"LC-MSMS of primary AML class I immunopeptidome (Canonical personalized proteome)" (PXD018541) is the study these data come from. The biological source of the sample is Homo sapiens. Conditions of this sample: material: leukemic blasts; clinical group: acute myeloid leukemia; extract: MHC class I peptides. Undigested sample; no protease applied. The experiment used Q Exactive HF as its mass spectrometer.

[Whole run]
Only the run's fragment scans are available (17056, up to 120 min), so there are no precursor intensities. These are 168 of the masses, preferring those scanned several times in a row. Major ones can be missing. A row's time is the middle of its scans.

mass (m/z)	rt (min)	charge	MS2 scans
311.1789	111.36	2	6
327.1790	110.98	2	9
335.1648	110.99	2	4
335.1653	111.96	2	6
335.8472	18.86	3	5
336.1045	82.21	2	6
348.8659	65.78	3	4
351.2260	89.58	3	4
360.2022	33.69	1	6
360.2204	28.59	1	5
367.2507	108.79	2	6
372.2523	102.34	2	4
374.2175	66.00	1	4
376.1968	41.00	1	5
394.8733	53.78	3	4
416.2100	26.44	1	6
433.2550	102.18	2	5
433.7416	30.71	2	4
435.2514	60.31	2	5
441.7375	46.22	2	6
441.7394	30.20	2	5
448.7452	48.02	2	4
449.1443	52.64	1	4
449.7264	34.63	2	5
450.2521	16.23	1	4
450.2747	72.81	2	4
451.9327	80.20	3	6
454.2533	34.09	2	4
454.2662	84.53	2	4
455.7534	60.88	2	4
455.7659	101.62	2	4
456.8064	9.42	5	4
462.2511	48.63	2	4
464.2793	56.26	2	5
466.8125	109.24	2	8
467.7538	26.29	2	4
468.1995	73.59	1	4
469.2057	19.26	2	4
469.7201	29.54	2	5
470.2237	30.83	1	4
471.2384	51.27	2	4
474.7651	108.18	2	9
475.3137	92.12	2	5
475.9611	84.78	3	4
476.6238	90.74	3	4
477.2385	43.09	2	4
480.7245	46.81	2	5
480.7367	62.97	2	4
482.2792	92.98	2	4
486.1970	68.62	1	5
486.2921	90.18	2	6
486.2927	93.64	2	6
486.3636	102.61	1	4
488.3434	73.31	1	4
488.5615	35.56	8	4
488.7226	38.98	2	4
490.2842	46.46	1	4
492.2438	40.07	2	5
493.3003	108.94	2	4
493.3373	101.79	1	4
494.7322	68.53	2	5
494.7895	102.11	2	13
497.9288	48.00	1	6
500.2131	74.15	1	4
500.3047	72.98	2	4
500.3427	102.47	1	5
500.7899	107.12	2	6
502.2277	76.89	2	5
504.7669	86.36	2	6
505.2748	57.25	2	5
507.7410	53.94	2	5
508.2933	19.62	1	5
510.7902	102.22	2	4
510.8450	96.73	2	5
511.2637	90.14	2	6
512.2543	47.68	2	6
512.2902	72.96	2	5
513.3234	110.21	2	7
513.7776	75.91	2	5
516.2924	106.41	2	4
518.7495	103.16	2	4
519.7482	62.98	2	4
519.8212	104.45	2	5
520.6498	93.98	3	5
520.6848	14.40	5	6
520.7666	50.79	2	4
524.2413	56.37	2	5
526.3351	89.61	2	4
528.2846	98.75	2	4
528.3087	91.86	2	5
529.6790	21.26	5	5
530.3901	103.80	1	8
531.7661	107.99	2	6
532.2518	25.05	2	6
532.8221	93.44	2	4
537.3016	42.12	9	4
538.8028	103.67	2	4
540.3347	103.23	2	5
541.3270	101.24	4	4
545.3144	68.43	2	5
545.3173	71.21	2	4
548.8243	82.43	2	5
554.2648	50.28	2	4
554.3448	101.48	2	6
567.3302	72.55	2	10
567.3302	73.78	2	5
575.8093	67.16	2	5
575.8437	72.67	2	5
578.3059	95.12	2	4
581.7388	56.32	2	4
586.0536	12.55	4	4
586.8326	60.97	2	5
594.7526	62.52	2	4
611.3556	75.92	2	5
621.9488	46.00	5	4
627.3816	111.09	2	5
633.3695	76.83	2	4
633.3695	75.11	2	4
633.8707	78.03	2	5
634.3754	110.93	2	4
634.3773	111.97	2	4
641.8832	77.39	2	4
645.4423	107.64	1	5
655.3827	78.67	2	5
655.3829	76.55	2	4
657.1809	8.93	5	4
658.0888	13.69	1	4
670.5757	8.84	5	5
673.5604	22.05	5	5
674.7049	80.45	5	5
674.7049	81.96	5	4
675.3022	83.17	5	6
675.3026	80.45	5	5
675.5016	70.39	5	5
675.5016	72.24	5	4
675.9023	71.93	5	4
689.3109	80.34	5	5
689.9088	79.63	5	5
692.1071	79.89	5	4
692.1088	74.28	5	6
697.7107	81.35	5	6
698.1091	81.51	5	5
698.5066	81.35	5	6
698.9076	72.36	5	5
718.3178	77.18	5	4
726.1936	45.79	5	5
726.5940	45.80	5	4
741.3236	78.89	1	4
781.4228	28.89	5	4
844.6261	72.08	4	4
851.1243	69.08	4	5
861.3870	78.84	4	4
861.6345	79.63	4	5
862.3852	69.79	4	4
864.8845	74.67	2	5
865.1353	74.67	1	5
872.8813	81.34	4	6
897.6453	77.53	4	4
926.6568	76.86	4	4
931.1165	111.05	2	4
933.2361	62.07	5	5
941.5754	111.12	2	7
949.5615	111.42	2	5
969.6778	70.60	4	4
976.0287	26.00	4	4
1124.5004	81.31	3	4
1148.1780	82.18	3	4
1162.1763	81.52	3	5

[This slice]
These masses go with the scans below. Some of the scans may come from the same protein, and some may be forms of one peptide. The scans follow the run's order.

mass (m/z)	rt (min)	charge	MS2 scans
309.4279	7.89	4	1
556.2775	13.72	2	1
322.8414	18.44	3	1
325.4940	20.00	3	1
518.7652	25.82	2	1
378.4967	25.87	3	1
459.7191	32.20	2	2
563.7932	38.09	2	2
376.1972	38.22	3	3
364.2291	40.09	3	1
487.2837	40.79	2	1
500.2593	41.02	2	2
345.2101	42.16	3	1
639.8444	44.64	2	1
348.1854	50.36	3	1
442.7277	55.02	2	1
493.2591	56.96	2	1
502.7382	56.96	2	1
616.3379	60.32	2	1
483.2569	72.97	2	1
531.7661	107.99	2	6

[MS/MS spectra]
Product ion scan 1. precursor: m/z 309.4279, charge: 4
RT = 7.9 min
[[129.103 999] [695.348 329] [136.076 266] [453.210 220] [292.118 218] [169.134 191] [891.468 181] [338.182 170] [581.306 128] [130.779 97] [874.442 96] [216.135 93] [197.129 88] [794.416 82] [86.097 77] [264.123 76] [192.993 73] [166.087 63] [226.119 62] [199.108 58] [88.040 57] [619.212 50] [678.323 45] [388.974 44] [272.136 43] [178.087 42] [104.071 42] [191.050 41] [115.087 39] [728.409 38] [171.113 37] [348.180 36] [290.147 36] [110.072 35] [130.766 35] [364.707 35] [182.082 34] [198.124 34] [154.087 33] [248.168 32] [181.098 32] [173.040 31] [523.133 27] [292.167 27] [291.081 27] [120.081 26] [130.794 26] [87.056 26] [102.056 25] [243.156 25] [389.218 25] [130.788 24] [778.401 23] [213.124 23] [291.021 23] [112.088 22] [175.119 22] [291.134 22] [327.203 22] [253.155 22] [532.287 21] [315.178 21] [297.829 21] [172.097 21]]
Suggested sequence: KSKPVNKDRY
Confidence: 99%
From: Small nuclear ribonucleoprotein Sm D2 (SNRPD2, P62316)
Marked peaks: Imm-N = 87.06; Imm-D = 88.04; Imm-R-NH3 = 112.09; Imm-Y = 136.08; y_1 = 182.08; b_2-H2O = 198.12; b_2-NH3 = 199.11; b_2 = 216.14; y_7+++ = 297.83; b_3-NH3 = 327.20; y_2 = 338.18; y_5++ = 348.18; y_3 = 453.21; y_4 = 581.31; y_5-NH3 = 678.32; y_5 = 695.35; y_6 = 794.42; y_7-NH3 = 874.44; y_7 = 891.47

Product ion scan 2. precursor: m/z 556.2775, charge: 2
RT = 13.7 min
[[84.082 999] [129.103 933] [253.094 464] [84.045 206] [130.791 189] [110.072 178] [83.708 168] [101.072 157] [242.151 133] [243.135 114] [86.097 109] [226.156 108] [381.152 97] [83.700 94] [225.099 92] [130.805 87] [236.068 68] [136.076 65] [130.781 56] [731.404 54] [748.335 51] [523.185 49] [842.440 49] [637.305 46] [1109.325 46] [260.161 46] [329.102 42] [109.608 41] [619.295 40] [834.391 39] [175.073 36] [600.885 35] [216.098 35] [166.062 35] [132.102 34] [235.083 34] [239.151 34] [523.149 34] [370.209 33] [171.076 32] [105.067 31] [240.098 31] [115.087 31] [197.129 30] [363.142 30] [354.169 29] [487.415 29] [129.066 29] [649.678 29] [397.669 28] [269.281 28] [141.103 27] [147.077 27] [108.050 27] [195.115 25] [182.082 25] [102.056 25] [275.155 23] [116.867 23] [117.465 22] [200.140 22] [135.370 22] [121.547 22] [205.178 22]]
Suggested sequence: DHQKQSQQL
Confidence: 99%
From: Centrosomal protein of 85 kDa (CEP85, Q6P2H3)
Marked peaks: Imm-Q-NH3 = 84.05; Imm-K-NH3 = 84.08; Imm-L/I = 86.10; Imm-Q = 101.07; Imm-H = 110.07; y_1 = 132.10; a_2 = 225.10; b_2-H2O = 235.08; y_2-H2O = 242.15; y_2-NH3 = 243.14; b_2 = 253.09; y_2 = 260.16; b_3-H2O = 363.14; y_3-H2O = 370.21; b_3 = 381.15; b_5-H2O = 619.30; b_5 = 637.31; y_6 = 731.40; b_7-H2O = 834.39; y_7-NH3 = 842.44

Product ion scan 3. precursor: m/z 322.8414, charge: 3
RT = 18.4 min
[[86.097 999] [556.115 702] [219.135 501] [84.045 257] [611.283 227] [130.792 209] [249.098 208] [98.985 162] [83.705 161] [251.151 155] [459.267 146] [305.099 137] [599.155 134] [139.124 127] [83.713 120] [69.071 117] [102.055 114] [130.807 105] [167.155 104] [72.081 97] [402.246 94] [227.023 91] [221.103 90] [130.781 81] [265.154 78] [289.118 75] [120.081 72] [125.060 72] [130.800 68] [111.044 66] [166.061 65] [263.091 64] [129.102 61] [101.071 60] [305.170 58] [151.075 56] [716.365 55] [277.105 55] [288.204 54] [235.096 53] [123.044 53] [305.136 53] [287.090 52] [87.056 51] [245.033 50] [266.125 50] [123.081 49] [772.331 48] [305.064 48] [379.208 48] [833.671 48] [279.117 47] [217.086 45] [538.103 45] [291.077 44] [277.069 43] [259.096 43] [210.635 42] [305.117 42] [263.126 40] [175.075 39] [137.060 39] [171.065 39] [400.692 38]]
Suggested sequence: IHQEGNRL
Confidence: 99%
From: AH receptor-interacting protein (AIP, O00170)
Marked peaks: Imm-E-H2O = 84.05; Imm-L/I = 86.10; Imm-N = 87.06; Imm-Q = 101.07; Imm-E = 102.06; b_2 = 251.15; y_2 = 288.20; b_3 = 379.21; y_3 = 402.25; y_4 = 459.27; y_6 = 716.37

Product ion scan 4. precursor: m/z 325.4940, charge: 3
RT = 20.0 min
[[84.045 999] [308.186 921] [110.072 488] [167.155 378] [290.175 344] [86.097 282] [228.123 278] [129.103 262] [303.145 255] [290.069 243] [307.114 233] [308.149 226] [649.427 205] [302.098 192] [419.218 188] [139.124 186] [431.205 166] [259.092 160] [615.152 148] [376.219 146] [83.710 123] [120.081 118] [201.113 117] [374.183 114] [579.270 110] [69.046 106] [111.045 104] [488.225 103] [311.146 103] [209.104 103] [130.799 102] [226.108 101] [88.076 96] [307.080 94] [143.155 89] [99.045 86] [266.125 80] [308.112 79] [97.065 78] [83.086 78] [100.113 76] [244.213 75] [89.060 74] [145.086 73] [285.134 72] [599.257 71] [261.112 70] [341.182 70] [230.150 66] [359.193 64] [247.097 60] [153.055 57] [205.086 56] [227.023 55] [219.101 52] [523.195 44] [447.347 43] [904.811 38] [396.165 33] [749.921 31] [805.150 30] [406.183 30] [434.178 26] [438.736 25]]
Suggested sequence: KTEQGGAHF
Confidence: 99%
From: X-ray repair cross-complementing protein 5 (XRCC5, P13010)
Marked peaks: Imm-E-H2O = 84.05; Imm-H = 110.07; Imm-F = 120.08; b_2 = 230.15; y_2-H2O = 285.13; y_2 = 303.15; b_3-H2O = 341.18; b_3 = 359.19; y_3 = 374.18; y_4 = 431.21; y_5 = 488.23; y_6-NH3 = 599.26

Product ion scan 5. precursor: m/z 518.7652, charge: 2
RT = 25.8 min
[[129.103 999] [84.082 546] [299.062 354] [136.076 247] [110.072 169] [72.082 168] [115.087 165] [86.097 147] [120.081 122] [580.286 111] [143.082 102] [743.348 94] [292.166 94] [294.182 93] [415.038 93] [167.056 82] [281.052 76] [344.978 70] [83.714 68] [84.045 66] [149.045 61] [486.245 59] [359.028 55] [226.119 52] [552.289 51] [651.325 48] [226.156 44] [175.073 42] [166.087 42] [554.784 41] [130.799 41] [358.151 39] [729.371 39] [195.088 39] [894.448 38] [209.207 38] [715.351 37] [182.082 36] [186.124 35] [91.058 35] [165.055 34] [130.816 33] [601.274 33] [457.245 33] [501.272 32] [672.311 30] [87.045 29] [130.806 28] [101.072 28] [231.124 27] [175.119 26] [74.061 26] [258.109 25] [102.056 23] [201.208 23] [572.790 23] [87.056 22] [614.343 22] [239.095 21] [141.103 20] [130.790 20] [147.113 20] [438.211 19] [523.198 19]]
Suggested sequence: AADKGHYKF
Confidence: 99%
From: Ankyrin repeat and KH domain-containing protein 1 (ANKHD1, Q8IWZ3) (or a close relative)
Marked peaks: Imm-K-NH3 = 84.08; Imm-H = 110.07; a_2 = 115.09; Imm-F = 120.08; Imm-Y = 136.08; b_2 = 143.08; y_1 = 166.09; b_3 = 258.11; y_2 = 294.18; int(GHY) = 358.15; int(DKGH) = 438.21; y_3 = 457.25; int(KGHY) = 486.25; a_6 = 552.29; b_6 = 580.29; y_5 = 651.33; a_7 = 715.35; b_7 = 743.35; y_7 = 894.45

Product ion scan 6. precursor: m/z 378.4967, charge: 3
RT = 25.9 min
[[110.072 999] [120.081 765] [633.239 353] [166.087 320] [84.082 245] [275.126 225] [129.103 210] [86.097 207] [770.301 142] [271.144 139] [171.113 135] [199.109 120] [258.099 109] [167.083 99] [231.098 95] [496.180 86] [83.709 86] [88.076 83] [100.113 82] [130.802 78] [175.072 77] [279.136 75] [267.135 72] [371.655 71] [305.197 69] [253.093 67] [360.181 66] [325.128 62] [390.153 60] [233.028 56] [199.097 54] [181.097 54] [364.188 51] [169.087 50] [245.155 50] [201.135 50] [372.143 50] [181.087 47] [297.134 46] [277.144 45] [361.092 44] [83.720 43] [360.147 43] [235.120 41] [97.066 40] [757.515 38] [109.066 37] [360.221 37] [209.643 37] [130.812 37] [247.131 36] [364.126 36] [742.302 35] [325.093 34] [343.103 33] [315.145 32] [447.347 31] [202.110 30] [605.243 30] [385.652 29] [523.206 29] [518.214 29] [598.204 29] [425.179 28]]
Suggested sequence: HHDQDHPTF
Confidence: 99%
From: Alpha-1-antitrypsin (SERPINA1, P01009)
Marked peaks: Imm-H = 110.07; Imm-F = 120.08; y_1 = 166.09; int(PT-CO) = 171.11; int(PT-H2O) = 181.10; int(PT) = 199.11; int(HP) = 235.12; a_2 = 247.13; int(HD) = 253.09; y_2 = 267.14; b_2 = 275.13; y_3 = 364.19; b_3-H2O = 372.14; b_6++ = 385.65; b_3 = 390.15; int(HDQD) = 496.18; b_4 = 518.21; a_5 = 605.24; b_5 = 633.24; a_6 = 742.30; b_6 = 770.30

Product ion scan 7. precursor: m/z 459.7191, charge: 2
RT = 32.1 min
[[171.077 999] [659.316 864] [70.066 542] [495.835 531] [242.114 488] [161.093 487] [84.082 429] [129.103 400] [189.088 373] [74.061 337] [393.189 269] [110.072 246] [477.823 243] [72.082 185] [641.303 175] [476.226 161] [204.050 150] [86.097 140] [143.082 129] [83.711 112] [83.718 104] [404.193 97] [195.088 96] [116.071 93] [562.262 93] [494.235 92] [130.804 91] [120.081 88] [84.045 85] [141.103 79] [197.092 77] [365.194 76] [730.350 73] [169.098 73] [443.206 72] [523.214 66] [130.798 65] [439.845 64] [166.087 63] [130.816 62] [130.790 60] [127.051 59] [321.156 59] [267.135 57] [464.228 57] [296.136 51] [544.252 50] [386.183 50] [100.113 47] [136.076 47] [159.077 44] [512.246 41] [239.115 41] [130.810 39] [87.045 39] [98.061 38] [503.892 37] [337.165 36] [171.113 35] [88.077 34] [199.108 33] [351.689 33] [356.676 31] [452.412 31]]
Suggested sequence: TSAPTGHTF
Confidence: 99%
From: Uncharacterized protein KIAA2013 (KIAA2013, Q8IYS2)
Marked peaks: Imm-P = 70.07; a_1 = 74.06; Imm-H = 110.07; Imm-F = 120.08; int(AP-CO) = 141.10; int(SA) = 159.08; a_2 = 161.09; y_1 = 166.09; int(AP) = 169.10; b_2-H2O = 171.08; int(PT-CO) = 171.11; b_2 = 189.09; int(GH) = 195.09; int(PT) = 199.11; int(HT) = 239.12; b_3-H2O = 242.11; y_2 = 267.14; int(TGH) = 296.14; y_6-H2O++ = 321.16; y_7-H2O++ = 356.68; y_3-H2O = 386.18; int(PTGH) = 393.19; y_3 = 404.19; y_4-H2O = 443.21; int(PTGHT) = 494.24; y_5-H2O = 544.25; y_5 = 562.26; y_6-H2O = 641.30; y_6 = 659.32; y_7 = 730.35

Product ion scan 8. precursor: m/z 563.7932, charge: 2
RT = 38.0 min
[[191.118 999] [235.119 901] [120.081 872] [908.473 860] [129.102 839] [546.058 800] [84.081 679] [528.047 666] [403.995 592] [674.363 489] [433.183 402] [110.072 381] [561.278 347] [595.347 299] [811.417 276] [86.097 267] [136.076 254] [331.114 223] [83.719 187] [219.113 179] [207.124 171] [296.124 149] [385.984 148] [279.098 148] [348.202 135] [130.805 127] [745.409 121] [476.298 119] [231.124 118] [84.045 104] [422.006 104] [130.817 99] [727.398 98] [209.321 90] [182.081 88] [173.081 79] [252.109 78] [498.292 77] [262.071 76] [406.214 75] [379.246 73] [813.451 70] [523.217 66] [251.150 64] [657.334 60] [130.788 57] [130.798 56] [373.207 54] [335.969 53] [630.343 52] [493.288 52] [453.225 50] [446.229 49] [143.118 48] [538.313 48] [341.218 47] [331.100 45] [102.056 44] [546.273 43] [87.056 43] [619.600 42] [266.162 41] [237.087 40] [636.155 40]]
Suggested sequence: AFPHIKHNY
Confidence: 99%
From: X-ray repair cross-complementing protein 5 (XRCC5, P13010)
Marked peaks: Imm-K-NH3 = 84.08; Imm-L/I = 86.10; Imm-N = 87.06; Imm-H = 110.07; Imm-F = 120.08; Imm-Y = 136.08; y_1 = 182.08; a_2 = 191.12; int(PH-CO) = 207.12; b_2 = 219.11; int(PH) = 235.12; int(HI) = 251.15; int(HN) = 252.11; int(KH) = 266.16; y_2-NH3 = 279.10; y_2 = 296.12; int(PHI) = 348.20; int(HIK) = 379.25; y_6++ = 406.21; y_3 = 433.18; y_7-NH3++ = 446.23; b_4 = 453.23; int(PHIK) = 476.30; int(IKHN) = 493.29; y_4 = 561.28; y_5-NH3 = 657.33; y_5 = 674.36; int(PHIKHN) = 727.40; y_6 = 811.42; b_7-H2O = 813.45; y_7 = 908.47

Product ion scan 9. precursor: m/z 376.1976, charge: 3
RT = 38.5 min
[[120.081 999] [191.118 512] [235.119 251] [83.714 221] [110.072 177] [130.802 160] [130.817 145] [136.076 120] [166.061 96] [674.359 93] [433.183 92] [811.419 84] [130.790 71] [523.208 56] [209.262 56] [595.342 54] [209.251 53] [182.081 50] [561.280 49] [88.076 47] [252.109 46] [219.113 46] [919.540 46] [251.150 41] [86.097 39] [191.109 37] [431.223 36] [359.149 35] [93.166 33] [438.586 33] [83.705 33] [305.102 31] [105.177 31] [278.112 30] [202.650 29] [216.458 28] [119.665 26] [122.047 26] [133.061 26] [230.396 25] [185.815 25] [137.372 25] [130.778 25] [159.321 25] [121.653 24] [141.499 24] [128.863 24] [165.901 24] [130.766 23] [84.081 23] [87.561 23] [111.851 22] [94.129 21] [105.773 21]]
The same neutral mass as scan 8, at another charge. Shared peaks include scan 8's b_2, y_1, y_3, y_4, y_5 and y_6.
Suggested sequence: AFPHIKHNY
Confidence: 99%
From: X-ray repair cross-complementing protein 5 (XRCC5, P13010)
Marked peaks: Imm-K-NH3 = 84.08; Imm-L/I = 86.10; Imm-H = 110.07; Imm-F = 120.08; Imm-Y = 136.08; y_1 = 182.08; a_2 = 191.12; b_2 = 219.11; int(PH) = 235.12; int(HI) = 251.15; int(HN) = 252.11; y_2-H2O = 278.11; y_3 = 433.18; y_4 = 561.28; y_5 = 674.36; y_6 = 811.42

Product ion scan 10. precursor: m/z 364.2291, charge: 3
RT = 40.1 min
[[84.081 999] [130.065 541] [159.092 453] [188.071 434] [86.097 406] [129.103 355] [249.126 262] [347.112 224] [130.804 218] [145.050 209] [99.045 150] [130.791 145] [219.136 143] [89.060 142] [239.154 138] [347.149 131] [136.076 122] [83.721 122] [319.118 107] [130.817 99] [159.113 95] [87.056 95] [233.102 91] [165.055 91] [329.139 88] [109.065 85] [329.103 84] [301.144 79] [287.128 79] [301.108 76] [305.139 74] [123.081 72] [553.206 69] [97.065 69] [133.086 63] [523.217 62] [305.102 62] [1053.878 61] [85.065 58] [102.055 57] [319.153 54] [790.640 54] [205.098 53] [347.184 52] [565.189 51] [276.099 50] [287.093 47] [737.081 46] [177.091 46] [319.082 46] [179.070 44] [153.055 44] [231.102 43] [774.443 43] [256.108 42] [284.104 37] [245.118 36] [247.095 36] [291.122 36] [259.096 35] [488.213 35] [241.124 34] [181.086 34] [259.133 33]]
Suggested sequence: unknown

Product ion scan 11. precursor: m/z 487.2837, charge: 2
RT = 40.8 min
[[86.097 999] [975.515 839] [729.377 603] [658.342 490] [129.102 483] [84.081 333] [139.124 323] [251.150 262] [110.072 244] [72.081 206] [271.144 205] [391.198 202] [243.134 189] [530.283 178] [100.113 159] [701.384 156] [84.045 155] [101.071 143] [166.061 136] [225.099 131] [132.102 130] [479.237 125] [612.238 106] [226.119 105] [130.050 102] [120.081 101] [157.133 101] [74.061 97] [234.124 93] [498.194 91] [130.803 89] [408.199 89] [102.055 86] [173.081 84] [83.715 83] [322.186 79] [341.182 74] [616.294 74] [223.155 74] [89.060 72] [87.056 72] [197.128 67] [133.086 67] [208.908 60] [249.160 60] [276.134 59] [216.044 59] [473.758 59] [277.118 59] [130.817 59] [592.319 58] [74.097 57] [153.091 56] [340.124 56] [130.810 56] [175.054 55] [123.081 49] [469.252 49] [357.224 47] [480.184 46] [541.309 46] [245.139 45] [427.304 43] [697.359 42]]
Suggested sequence: LHAAHQAIL
Confidence: 99%
From: E3 ubiquitin-protein ligase MARCHF6 (MARCHF6, O60337)
Marked peaks: Imm-Q-NH3 = 84.05; Imm-L/I = 86.10; Imm-Q = 101.07; Imm-H = 110.07; y_1 = 132.10; a_2 = 223.16; b_2 = 251.15; b_3 = 322.19; int(AAHQ) = 408.20; b_5 = 530.28; b_6 = 658.34; a_7 = 701.38; b_7 = 729.38

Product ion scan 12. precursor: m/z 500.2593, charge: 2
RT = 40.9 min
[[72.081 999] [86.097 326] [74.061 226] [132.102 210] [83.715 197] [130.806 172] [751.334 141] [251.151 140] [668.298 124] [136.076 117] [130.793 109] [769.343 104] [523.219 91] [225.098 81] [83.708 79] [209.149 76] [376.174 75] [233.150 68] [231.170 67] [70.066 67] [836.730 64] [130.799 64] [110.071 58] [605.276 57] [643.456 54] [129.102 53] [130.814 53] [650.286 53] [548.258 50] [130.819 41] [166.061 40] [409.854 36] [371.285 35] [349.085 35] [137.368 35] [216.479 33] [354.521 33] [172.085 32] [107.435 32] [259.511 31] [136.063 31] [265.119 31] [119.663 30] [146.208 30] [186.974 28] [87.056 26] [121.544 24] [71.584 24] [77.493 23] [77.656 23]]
Suggested sequence: IHTDSNTVL
Confidence: 99%
From: BTB/POZ domain-containing protein 2 (BTBD2, Q9BX70)
Marked peaks: Imm-V = 72.08; Imm-T = 74.06; Imm-L/I = 86.10; Imm-N = 87.06; Imm-H = 110.07; y_1 = 132.10; y_2 = 231.17; b_2 = 251.15; b_7-H2O++ = 376.17; b_6-H2O = 650.29; b_6 = 668.30; b_7-H2O = 751.33; b_7 = 769.34

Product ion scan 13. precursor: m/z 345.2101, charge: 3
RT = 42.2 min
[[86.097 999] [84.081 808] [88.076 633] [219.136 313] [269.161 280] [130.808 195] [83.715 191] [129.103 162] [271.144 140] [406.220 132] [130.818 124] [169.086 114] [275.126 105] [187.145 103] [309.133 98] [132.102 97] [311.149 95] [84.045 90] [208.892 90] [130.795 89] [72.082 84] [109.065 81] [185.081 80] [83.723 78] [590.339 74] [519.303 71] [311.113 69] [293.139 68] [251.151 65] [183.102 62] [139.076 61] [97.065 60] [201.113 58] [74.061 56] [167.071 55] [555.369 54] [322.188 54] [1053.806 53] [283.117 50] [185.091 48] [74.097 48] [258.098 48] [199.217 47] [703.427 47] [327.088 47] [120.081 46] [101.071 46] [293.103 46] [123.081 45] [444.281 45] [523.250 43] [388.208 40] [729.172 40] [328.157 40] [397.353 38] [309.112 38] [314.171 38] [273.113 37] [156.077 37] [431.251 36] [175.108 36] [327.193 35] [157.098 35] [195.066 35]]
Suggested sequence: KTTLALHHL
Confidence: 99%
From: ER membrane protein complex subunit 1 (EMC1, Q8N766)
Marked peaks: Imm-T = 74.06; Imm-K-NH3 = 84.08; Imm-L/I = 86.10; y_1 = 132.10; b_3-H2O++ = 157.10; y_2-H2O = 251.15; y_2 = 269.16; b_3-NH3 = 314.17; int(ALH) = 322.19; y_3-H2O = 388.21; y_3 = 406.22; b_4 = 444.28; y_4 = 519.30; y_5 = 590.34; y_6 = 703.43

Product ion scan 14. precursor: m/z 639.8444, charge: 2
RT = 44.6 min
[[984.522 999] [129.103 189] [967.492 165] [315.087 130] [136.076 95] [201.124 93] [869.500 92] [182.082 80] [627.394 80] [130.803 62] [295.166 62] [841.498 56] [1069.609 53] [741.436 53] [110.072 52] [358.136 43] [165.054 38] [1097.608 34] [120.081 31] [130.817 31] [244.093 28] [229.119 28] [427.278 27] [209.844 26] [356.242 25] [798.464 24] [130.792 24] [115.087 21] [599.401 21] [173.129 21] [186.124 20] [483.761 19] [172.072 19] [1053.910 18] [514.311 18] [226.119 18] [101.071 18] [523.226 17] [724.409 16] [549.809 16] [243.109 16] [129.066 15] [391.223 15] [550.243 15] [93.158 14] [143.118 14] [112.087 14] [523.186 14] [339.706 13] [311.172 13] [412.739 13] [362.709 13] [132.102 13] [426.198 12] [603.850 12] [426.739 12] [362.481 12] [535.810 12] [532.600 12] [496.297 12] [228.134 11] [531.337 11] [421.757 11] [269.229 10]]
Suggested sequence: RAKASLNGADIY
Confidence: 99%
From: Heterogeneous nuclear ribonucleoprotein L (HNRNPL, P14866)
Marked peaks: int(GA-CO) = 101.07; Imm-R-NH3 = 112.09; int(GA) = 129.07; Imm-Y = 136.08; int(NG) = 172.07; int(SL-CO) = 173.13; y_1 = 182.08; int(SL) = 201.12; int(LN) = 228.13; int(DI) = 229.12; int(NGA) = 243.11; int(GAD) = 244.09; y_2 = 295.17; b_3 = 356.24; int(NGAD) = 358.14; b_7-NH3++ = 362.71; b_8-NH3++ = 391.22; b_9-NH3++ = 426.74; b_4 = 427.28; b_10-H2O++ = 483.76; b_5-H2O = 496.30; b_5 = 514.31; a_6 = 599.40; b_6 = 627.39; b_7-NH3 = 724.41; b_7 = 741.44; b_8 = 798.46; a_9 = 841.50; b_9 = 869.50; b_10-NH3 = 967.49; b_10 = 984.52; a_11 = 1069.61; b_11 = 1097.61

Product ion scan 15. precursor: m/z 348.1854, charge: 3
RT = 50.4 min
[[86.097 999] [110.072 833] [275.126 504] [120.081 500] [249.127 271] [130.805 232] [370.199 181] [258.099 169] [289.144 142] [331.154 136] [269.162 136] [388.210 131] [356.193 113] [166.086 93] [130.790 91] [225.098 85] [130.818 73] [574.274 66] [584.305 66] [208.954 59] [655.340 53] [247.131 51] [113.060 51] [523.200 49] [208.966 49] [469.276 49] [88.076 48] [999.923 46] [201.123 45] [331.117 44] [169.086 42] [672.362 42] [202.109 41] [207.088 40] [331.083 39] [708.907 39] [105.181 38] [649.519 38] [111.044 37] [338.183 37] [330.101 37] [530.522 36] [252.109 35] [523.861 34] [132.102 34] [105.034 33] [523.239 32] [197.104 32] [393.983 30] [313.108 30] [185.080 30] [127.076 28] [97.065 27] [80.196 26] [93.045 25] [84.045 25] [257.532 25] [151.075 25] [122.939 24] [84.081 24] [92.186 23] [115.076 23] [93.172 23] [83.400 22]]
Suggested sequence: HHLADLSHL
Confidence: 99%
From: Beta-citrylglutamate synthase B (RIMKLB, Q9ULI2)
Marked peaks: Imm-L/I = 86.10; Imm-H = 110.07; y_1 = 132.10; int(SH-CO) = 197.10; int(LS) = 201.12; int(SH-H2O) = 207.09; int(SH) = 225.10; a_2 = 247.13; y_2 = 269.16; b_2 = 275.13; y_3-H2O = 338.18; y_3 = 356.19; b_3-H2O = 370.20; b_3 = 388.21; y_4 = 469.28; b_5 = 574.27; y_5 = 584.31; y_6 = 655.34

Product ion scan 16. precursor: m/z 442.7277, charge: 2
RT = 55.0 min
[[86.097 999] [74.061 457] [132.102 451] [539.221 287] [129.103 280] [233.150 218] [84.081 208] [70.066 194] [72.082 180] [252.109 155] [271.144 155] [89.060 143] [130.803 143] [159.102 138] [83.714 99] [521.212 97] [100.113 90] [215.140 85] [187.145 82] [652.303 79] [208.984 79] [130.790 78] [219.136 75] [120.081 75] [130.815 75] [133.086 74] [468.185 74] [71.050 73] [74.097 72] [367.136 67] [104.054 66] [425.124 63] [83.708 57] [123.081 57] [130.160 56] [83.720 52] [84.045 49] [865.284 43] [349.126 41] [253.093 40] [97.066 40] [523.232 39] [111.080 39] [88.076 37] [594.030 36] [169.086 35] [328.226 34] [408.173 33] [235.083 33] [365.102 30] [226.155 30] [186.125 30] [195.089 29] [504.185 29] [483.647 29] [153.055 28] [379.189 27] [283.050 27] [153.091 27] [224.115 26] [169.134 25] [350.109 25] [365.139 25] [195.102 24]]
Suggested sequence: NHDTALTL
Confidence: 99%
From: Ankyrin repeat and KH domain-containing protein 1 (ANKHD1, Q8IWZ3) (or a close relative)
Marked peaks: Imm-T = 74.06; Imm-L/I = 86.10; y_1 = 132.10; y_2-H2O = 215.14; a_2 = 224.12; y_2 = 233.15; b_2-NH3 = 235.08; b_2 = 252.11; int(HD) = 253.09; y_3-H2O = 328.23; b_3-H2O = 349.13; b_3-NH3 = 350.11; b_3 = 367.14; b_4 = 468.19; b_5-H2O = 521.21; b_5 = 539.22; b_6 = 652.30

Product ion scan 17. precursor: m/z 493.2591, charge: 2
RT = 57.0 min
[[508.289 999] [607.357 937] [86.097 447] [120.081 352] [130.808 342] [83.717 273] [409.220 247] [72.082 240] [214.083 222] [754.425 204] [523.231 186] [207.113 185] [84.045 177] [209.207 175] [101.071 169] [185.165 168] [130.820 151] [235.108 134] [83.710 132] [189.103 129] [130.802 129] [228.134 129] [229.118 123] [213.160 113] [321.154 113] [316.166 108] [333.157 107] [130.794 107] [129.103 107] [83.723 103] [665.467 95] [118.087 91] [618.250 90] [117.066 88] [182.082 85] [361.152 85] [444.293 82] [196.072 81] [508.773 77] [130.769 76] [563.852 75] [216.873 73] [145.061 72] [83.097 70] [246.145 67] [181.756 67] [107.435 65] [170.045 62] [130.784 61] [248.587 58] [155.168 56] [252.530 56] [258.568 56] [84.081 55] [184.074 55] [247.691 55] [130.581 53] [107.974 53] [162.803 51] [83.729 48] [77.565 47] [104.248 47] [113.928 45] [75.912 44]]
Suggested sequence: GSSFVVARY
Confidence: 99%
From: Golgi-associated plant pathogenesis-related protein 1 (GLIPR2, Q9H4G4)
Marked peaks: Imm-V = 72.08; a_2 = 117.07; Imm-F = 120.08; b_2 = 145.06; y_1 = 182.08; b_3-H2O = 214.08; y_2-NH3 = 321.15; b_4-H2O = 361.15; y_3 = 409.22; y_4 = 508.29; y_5 = 607.36; y_6 = 754.43

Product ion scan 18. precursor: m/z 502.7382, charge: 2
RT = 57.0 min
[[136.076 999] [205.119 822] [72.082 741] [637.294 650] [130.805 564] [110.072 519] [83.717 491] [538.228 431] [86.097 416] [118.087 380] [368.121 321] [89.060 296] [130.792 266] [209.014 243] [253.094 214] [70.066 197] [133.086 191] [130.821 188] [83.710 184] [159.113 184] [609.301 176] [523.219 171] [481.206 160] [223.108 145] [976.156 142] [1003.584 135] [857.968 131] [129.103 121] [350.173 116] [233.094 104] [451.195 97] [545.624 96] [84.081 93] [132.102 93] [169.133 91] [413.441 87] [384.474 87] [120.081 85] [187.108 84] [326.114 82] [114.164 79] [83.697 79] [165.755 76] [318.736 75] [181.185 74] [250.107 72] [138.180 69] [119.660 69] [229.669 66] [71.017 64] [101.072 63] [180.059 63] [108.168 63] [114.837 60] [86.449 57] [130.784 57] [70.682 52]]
Suggested sequence: DHDIGVYSV
Confidence: 99%
From: Immunoglobulin iota chain (VPREB1, P12018)
Marked peaks: Imm-V = 72.08; Imm-L/I = 86.10; Imm-H = 110.07; y_1 = 118.09; Imm-Y = 136.08; y_2-H2O = 187.11; y_2 = 205.12; b_2 = 253.09; y_3-H2O = 350.17; b_3 = 368.12; b_4 = 481.21; b_5 = 538.23; a_6 = 609.30; b_6 = 637.29

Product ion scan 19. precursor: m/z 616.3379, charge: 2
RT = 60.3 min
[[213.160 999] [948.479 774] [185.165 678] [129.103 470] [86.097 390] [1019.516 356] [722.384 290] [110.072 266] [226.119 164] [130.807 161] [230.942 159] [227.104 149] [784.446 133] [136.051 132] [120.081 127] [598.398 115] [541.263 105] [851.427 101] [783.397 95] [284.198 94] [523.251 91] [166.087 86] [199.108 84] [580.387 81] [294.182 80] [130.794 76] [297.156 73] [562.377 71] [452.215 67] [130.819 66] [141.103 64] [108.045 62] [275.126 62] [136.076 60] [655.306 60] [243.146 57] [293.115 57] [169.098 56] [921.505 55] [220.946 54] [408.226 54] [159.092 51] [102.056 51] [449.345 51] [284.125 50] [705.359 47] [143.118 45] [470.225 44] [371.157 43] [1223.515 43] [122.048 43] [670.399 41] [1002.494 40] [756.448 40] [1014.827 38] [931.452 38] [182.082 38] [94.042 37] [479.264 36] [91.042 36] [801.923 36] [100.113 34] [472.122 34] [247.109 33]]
Suggested sequence: VLAPEGSVANKF
Confidence: 99%
From: Ras GTPase-activating protein-binding protein 1 (G3BP1, Q13283)
Marked peaks: Imm-L/I = 86.10; Imm-E = 102.06; Imm-F = 120.08; int(AP-CO) = 141.10; y_1 = 166.09; int(AP) = 169.10; a_2 = 185.17; int(PE-CO) = 199.11; b_2 = 213.16; int(PE) = 227.10; int(NK) = 243.15; int(PEG) = 284.13; b_3 = 284.20; y_2 = 294.18; int(PEGS) = 371.16; y_3 = 408.23; int(PEGSV) = 470.23; y_4 = 479.26; int(PEGSVA) = 541.26; y_7-NH3 = 705.36; y_7 = 722.38; y_8 = 851.43; y_9-NH3 = 931.45; y_9 = 948.48; y_10-NH3 = 1002.49; y_10 = 1019.52

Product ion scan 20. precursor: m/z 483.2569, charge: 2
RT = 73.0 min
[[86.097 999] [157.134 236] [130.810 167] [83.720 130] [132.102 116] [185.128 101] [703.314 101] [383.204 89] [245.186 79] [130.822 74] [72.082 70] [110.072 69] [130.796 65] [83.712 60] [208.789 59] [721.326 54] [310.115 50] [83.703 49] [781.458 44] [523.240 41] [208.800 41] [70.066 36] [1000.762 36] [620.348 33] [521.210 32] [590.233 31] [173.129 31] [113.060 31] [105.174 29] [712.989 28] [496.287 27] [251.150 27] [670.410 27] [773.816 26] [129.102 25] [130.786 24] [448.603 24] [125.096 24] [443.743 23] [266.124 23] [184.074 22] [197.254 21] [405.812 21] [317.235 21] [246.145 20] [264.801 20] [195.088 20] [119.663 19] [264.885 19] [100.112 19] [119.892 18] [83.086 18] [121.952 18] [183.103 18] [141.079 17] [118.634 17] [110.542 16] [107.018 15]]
Suggested sequence: GHDPNLSLL
Confidence: 90%
Other possibilities: HGDSPNLLI, 10%
Another sequence also explains some of the peaks.
From: Centrosomal protein of 85 kDa (CEP85, Q6P2H3)
Marked peaks for the leading candidate: Imm-P = 70.07; Imm-L/I = 86.10; Imm-H = 110.07; y_1 = 132.10; b_2 = 195.09; y_2 = 245.19; b_3 = 310.12; b_5 = 521.21; b_7-H2O = 703.31; b_7 = 721.33

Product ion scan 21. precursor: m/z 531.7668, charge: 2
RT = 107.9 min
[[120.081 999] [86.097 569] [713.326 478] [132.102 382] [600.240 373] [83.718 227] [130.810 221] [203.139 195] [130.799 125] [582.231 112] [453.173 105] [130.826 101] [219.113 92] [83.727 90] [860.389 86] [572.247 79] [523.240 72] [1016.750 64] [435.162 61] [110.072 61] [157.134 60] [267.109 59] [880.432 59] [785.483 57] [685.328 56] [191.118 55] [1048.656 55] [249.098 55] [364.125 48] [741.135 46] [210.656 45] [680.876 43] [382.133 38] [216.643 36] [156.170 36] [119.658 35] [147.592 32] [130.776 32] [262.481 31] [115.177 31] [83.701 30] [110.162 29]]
Suggested sequence: EHDAFIFAL
Confidence: 99%
From: Nuclear pore complex protein Nup160 (NUP160, Q12769)
Marked peaks: Imm-L/I = 86.10; Imm-H = 110.07; Imm-F = 120.08; y_1 = 132.10; int(AF-CO) = 191.12; y_2 = 203.14; int(AF) = 219.11; b_2-H2O = 249.10; b_2 = 267.11; b_3-H2O = 364.13; b_3 = 382.13; b_4-H2O = 435.16; b_4 = 453.17; a_5 = 572.25; b_5-H2O = 582.23; b_5 = 600.24; a_6 = 685.33; b_6 = 713.33; b_7 = 860.39

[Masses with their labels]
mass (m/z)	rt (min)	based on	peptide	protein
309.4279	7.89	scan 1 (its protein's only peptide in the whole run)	KSKPVNKDRY	SNRPD2 (rests on one peptide)
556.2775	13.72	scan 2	DHQKQSQQL	CEP85
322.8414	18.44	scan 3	IHQEGNRL	AIP
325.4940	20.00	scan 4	KTEQGGAHF	XRCC5
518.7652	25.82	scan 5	AADKGHYKF	ANKHD1 (or a close relative)
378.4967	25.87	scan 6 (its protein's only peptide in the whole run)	HHDQDHPTF	SERPINA1 (rests on one peptide)
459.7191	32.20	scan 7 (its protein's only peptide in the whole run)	TSAPTGHTF	KIAA2013 (rests on one peptide)
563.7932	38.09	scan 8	AFPHIKHNY	XRCC5
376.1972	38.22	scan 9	AFPHIKHNY	XRCC5
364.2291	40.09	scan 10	unknown	-
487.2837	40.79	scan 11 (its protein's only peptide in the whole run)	LHAAHQAIL	MARCHF6 (rests on one peptide)
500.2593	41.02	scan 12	IHTDSNTVL	BTBD2
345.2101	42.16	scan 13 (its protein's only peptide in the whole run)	KTTLALHHL	EMC1 (rests on one peptide)
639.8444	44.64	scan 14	RAKASLNGADIY	HNRNPL
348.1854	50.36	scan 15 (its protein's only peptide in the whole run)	HHLADLSHL	RIMKLB (rests on one peptide)
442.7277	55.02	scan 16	NHDTALTL	ANKHD1 (or a close relative)
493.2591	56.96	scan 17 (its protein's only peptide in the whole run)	GSSFVVARY	GLIPR2 (rests on one peptide)
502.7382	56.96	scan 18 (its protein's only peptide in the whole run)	DHDIGVYSV	VPREB1 (rests on one peptide)
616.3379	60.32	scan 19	VLAPEGSVANKF	G3BP1
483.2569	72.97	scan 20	GHDPNLSLL	CEP85
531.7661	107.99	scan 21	EHDAFIFAL	NUP160

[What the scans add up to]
- Scans 2 and 20: 2 peptides of Centrosomal protein of 85 kDa (CEP85, Q6P2H3). These scans cover residues 491-499 and 697-705 of its 762 residues.
- Scans 4, 8 and 9: 2 peptides of X-ray repair cross-complementing protein 5 (XRCC5, P13010). These scans cover residues 408-416 and 568-576 of its 732 residues.
- Scans 5 and 16: 2 peptides of Ankyrin repeat and KH domain-containing protein 1 (ANKHD1, Q8IWZ3). These scans cover residues 1054-1061 and 1299-1307 of its 2542 residues. Each could also come from a close relative.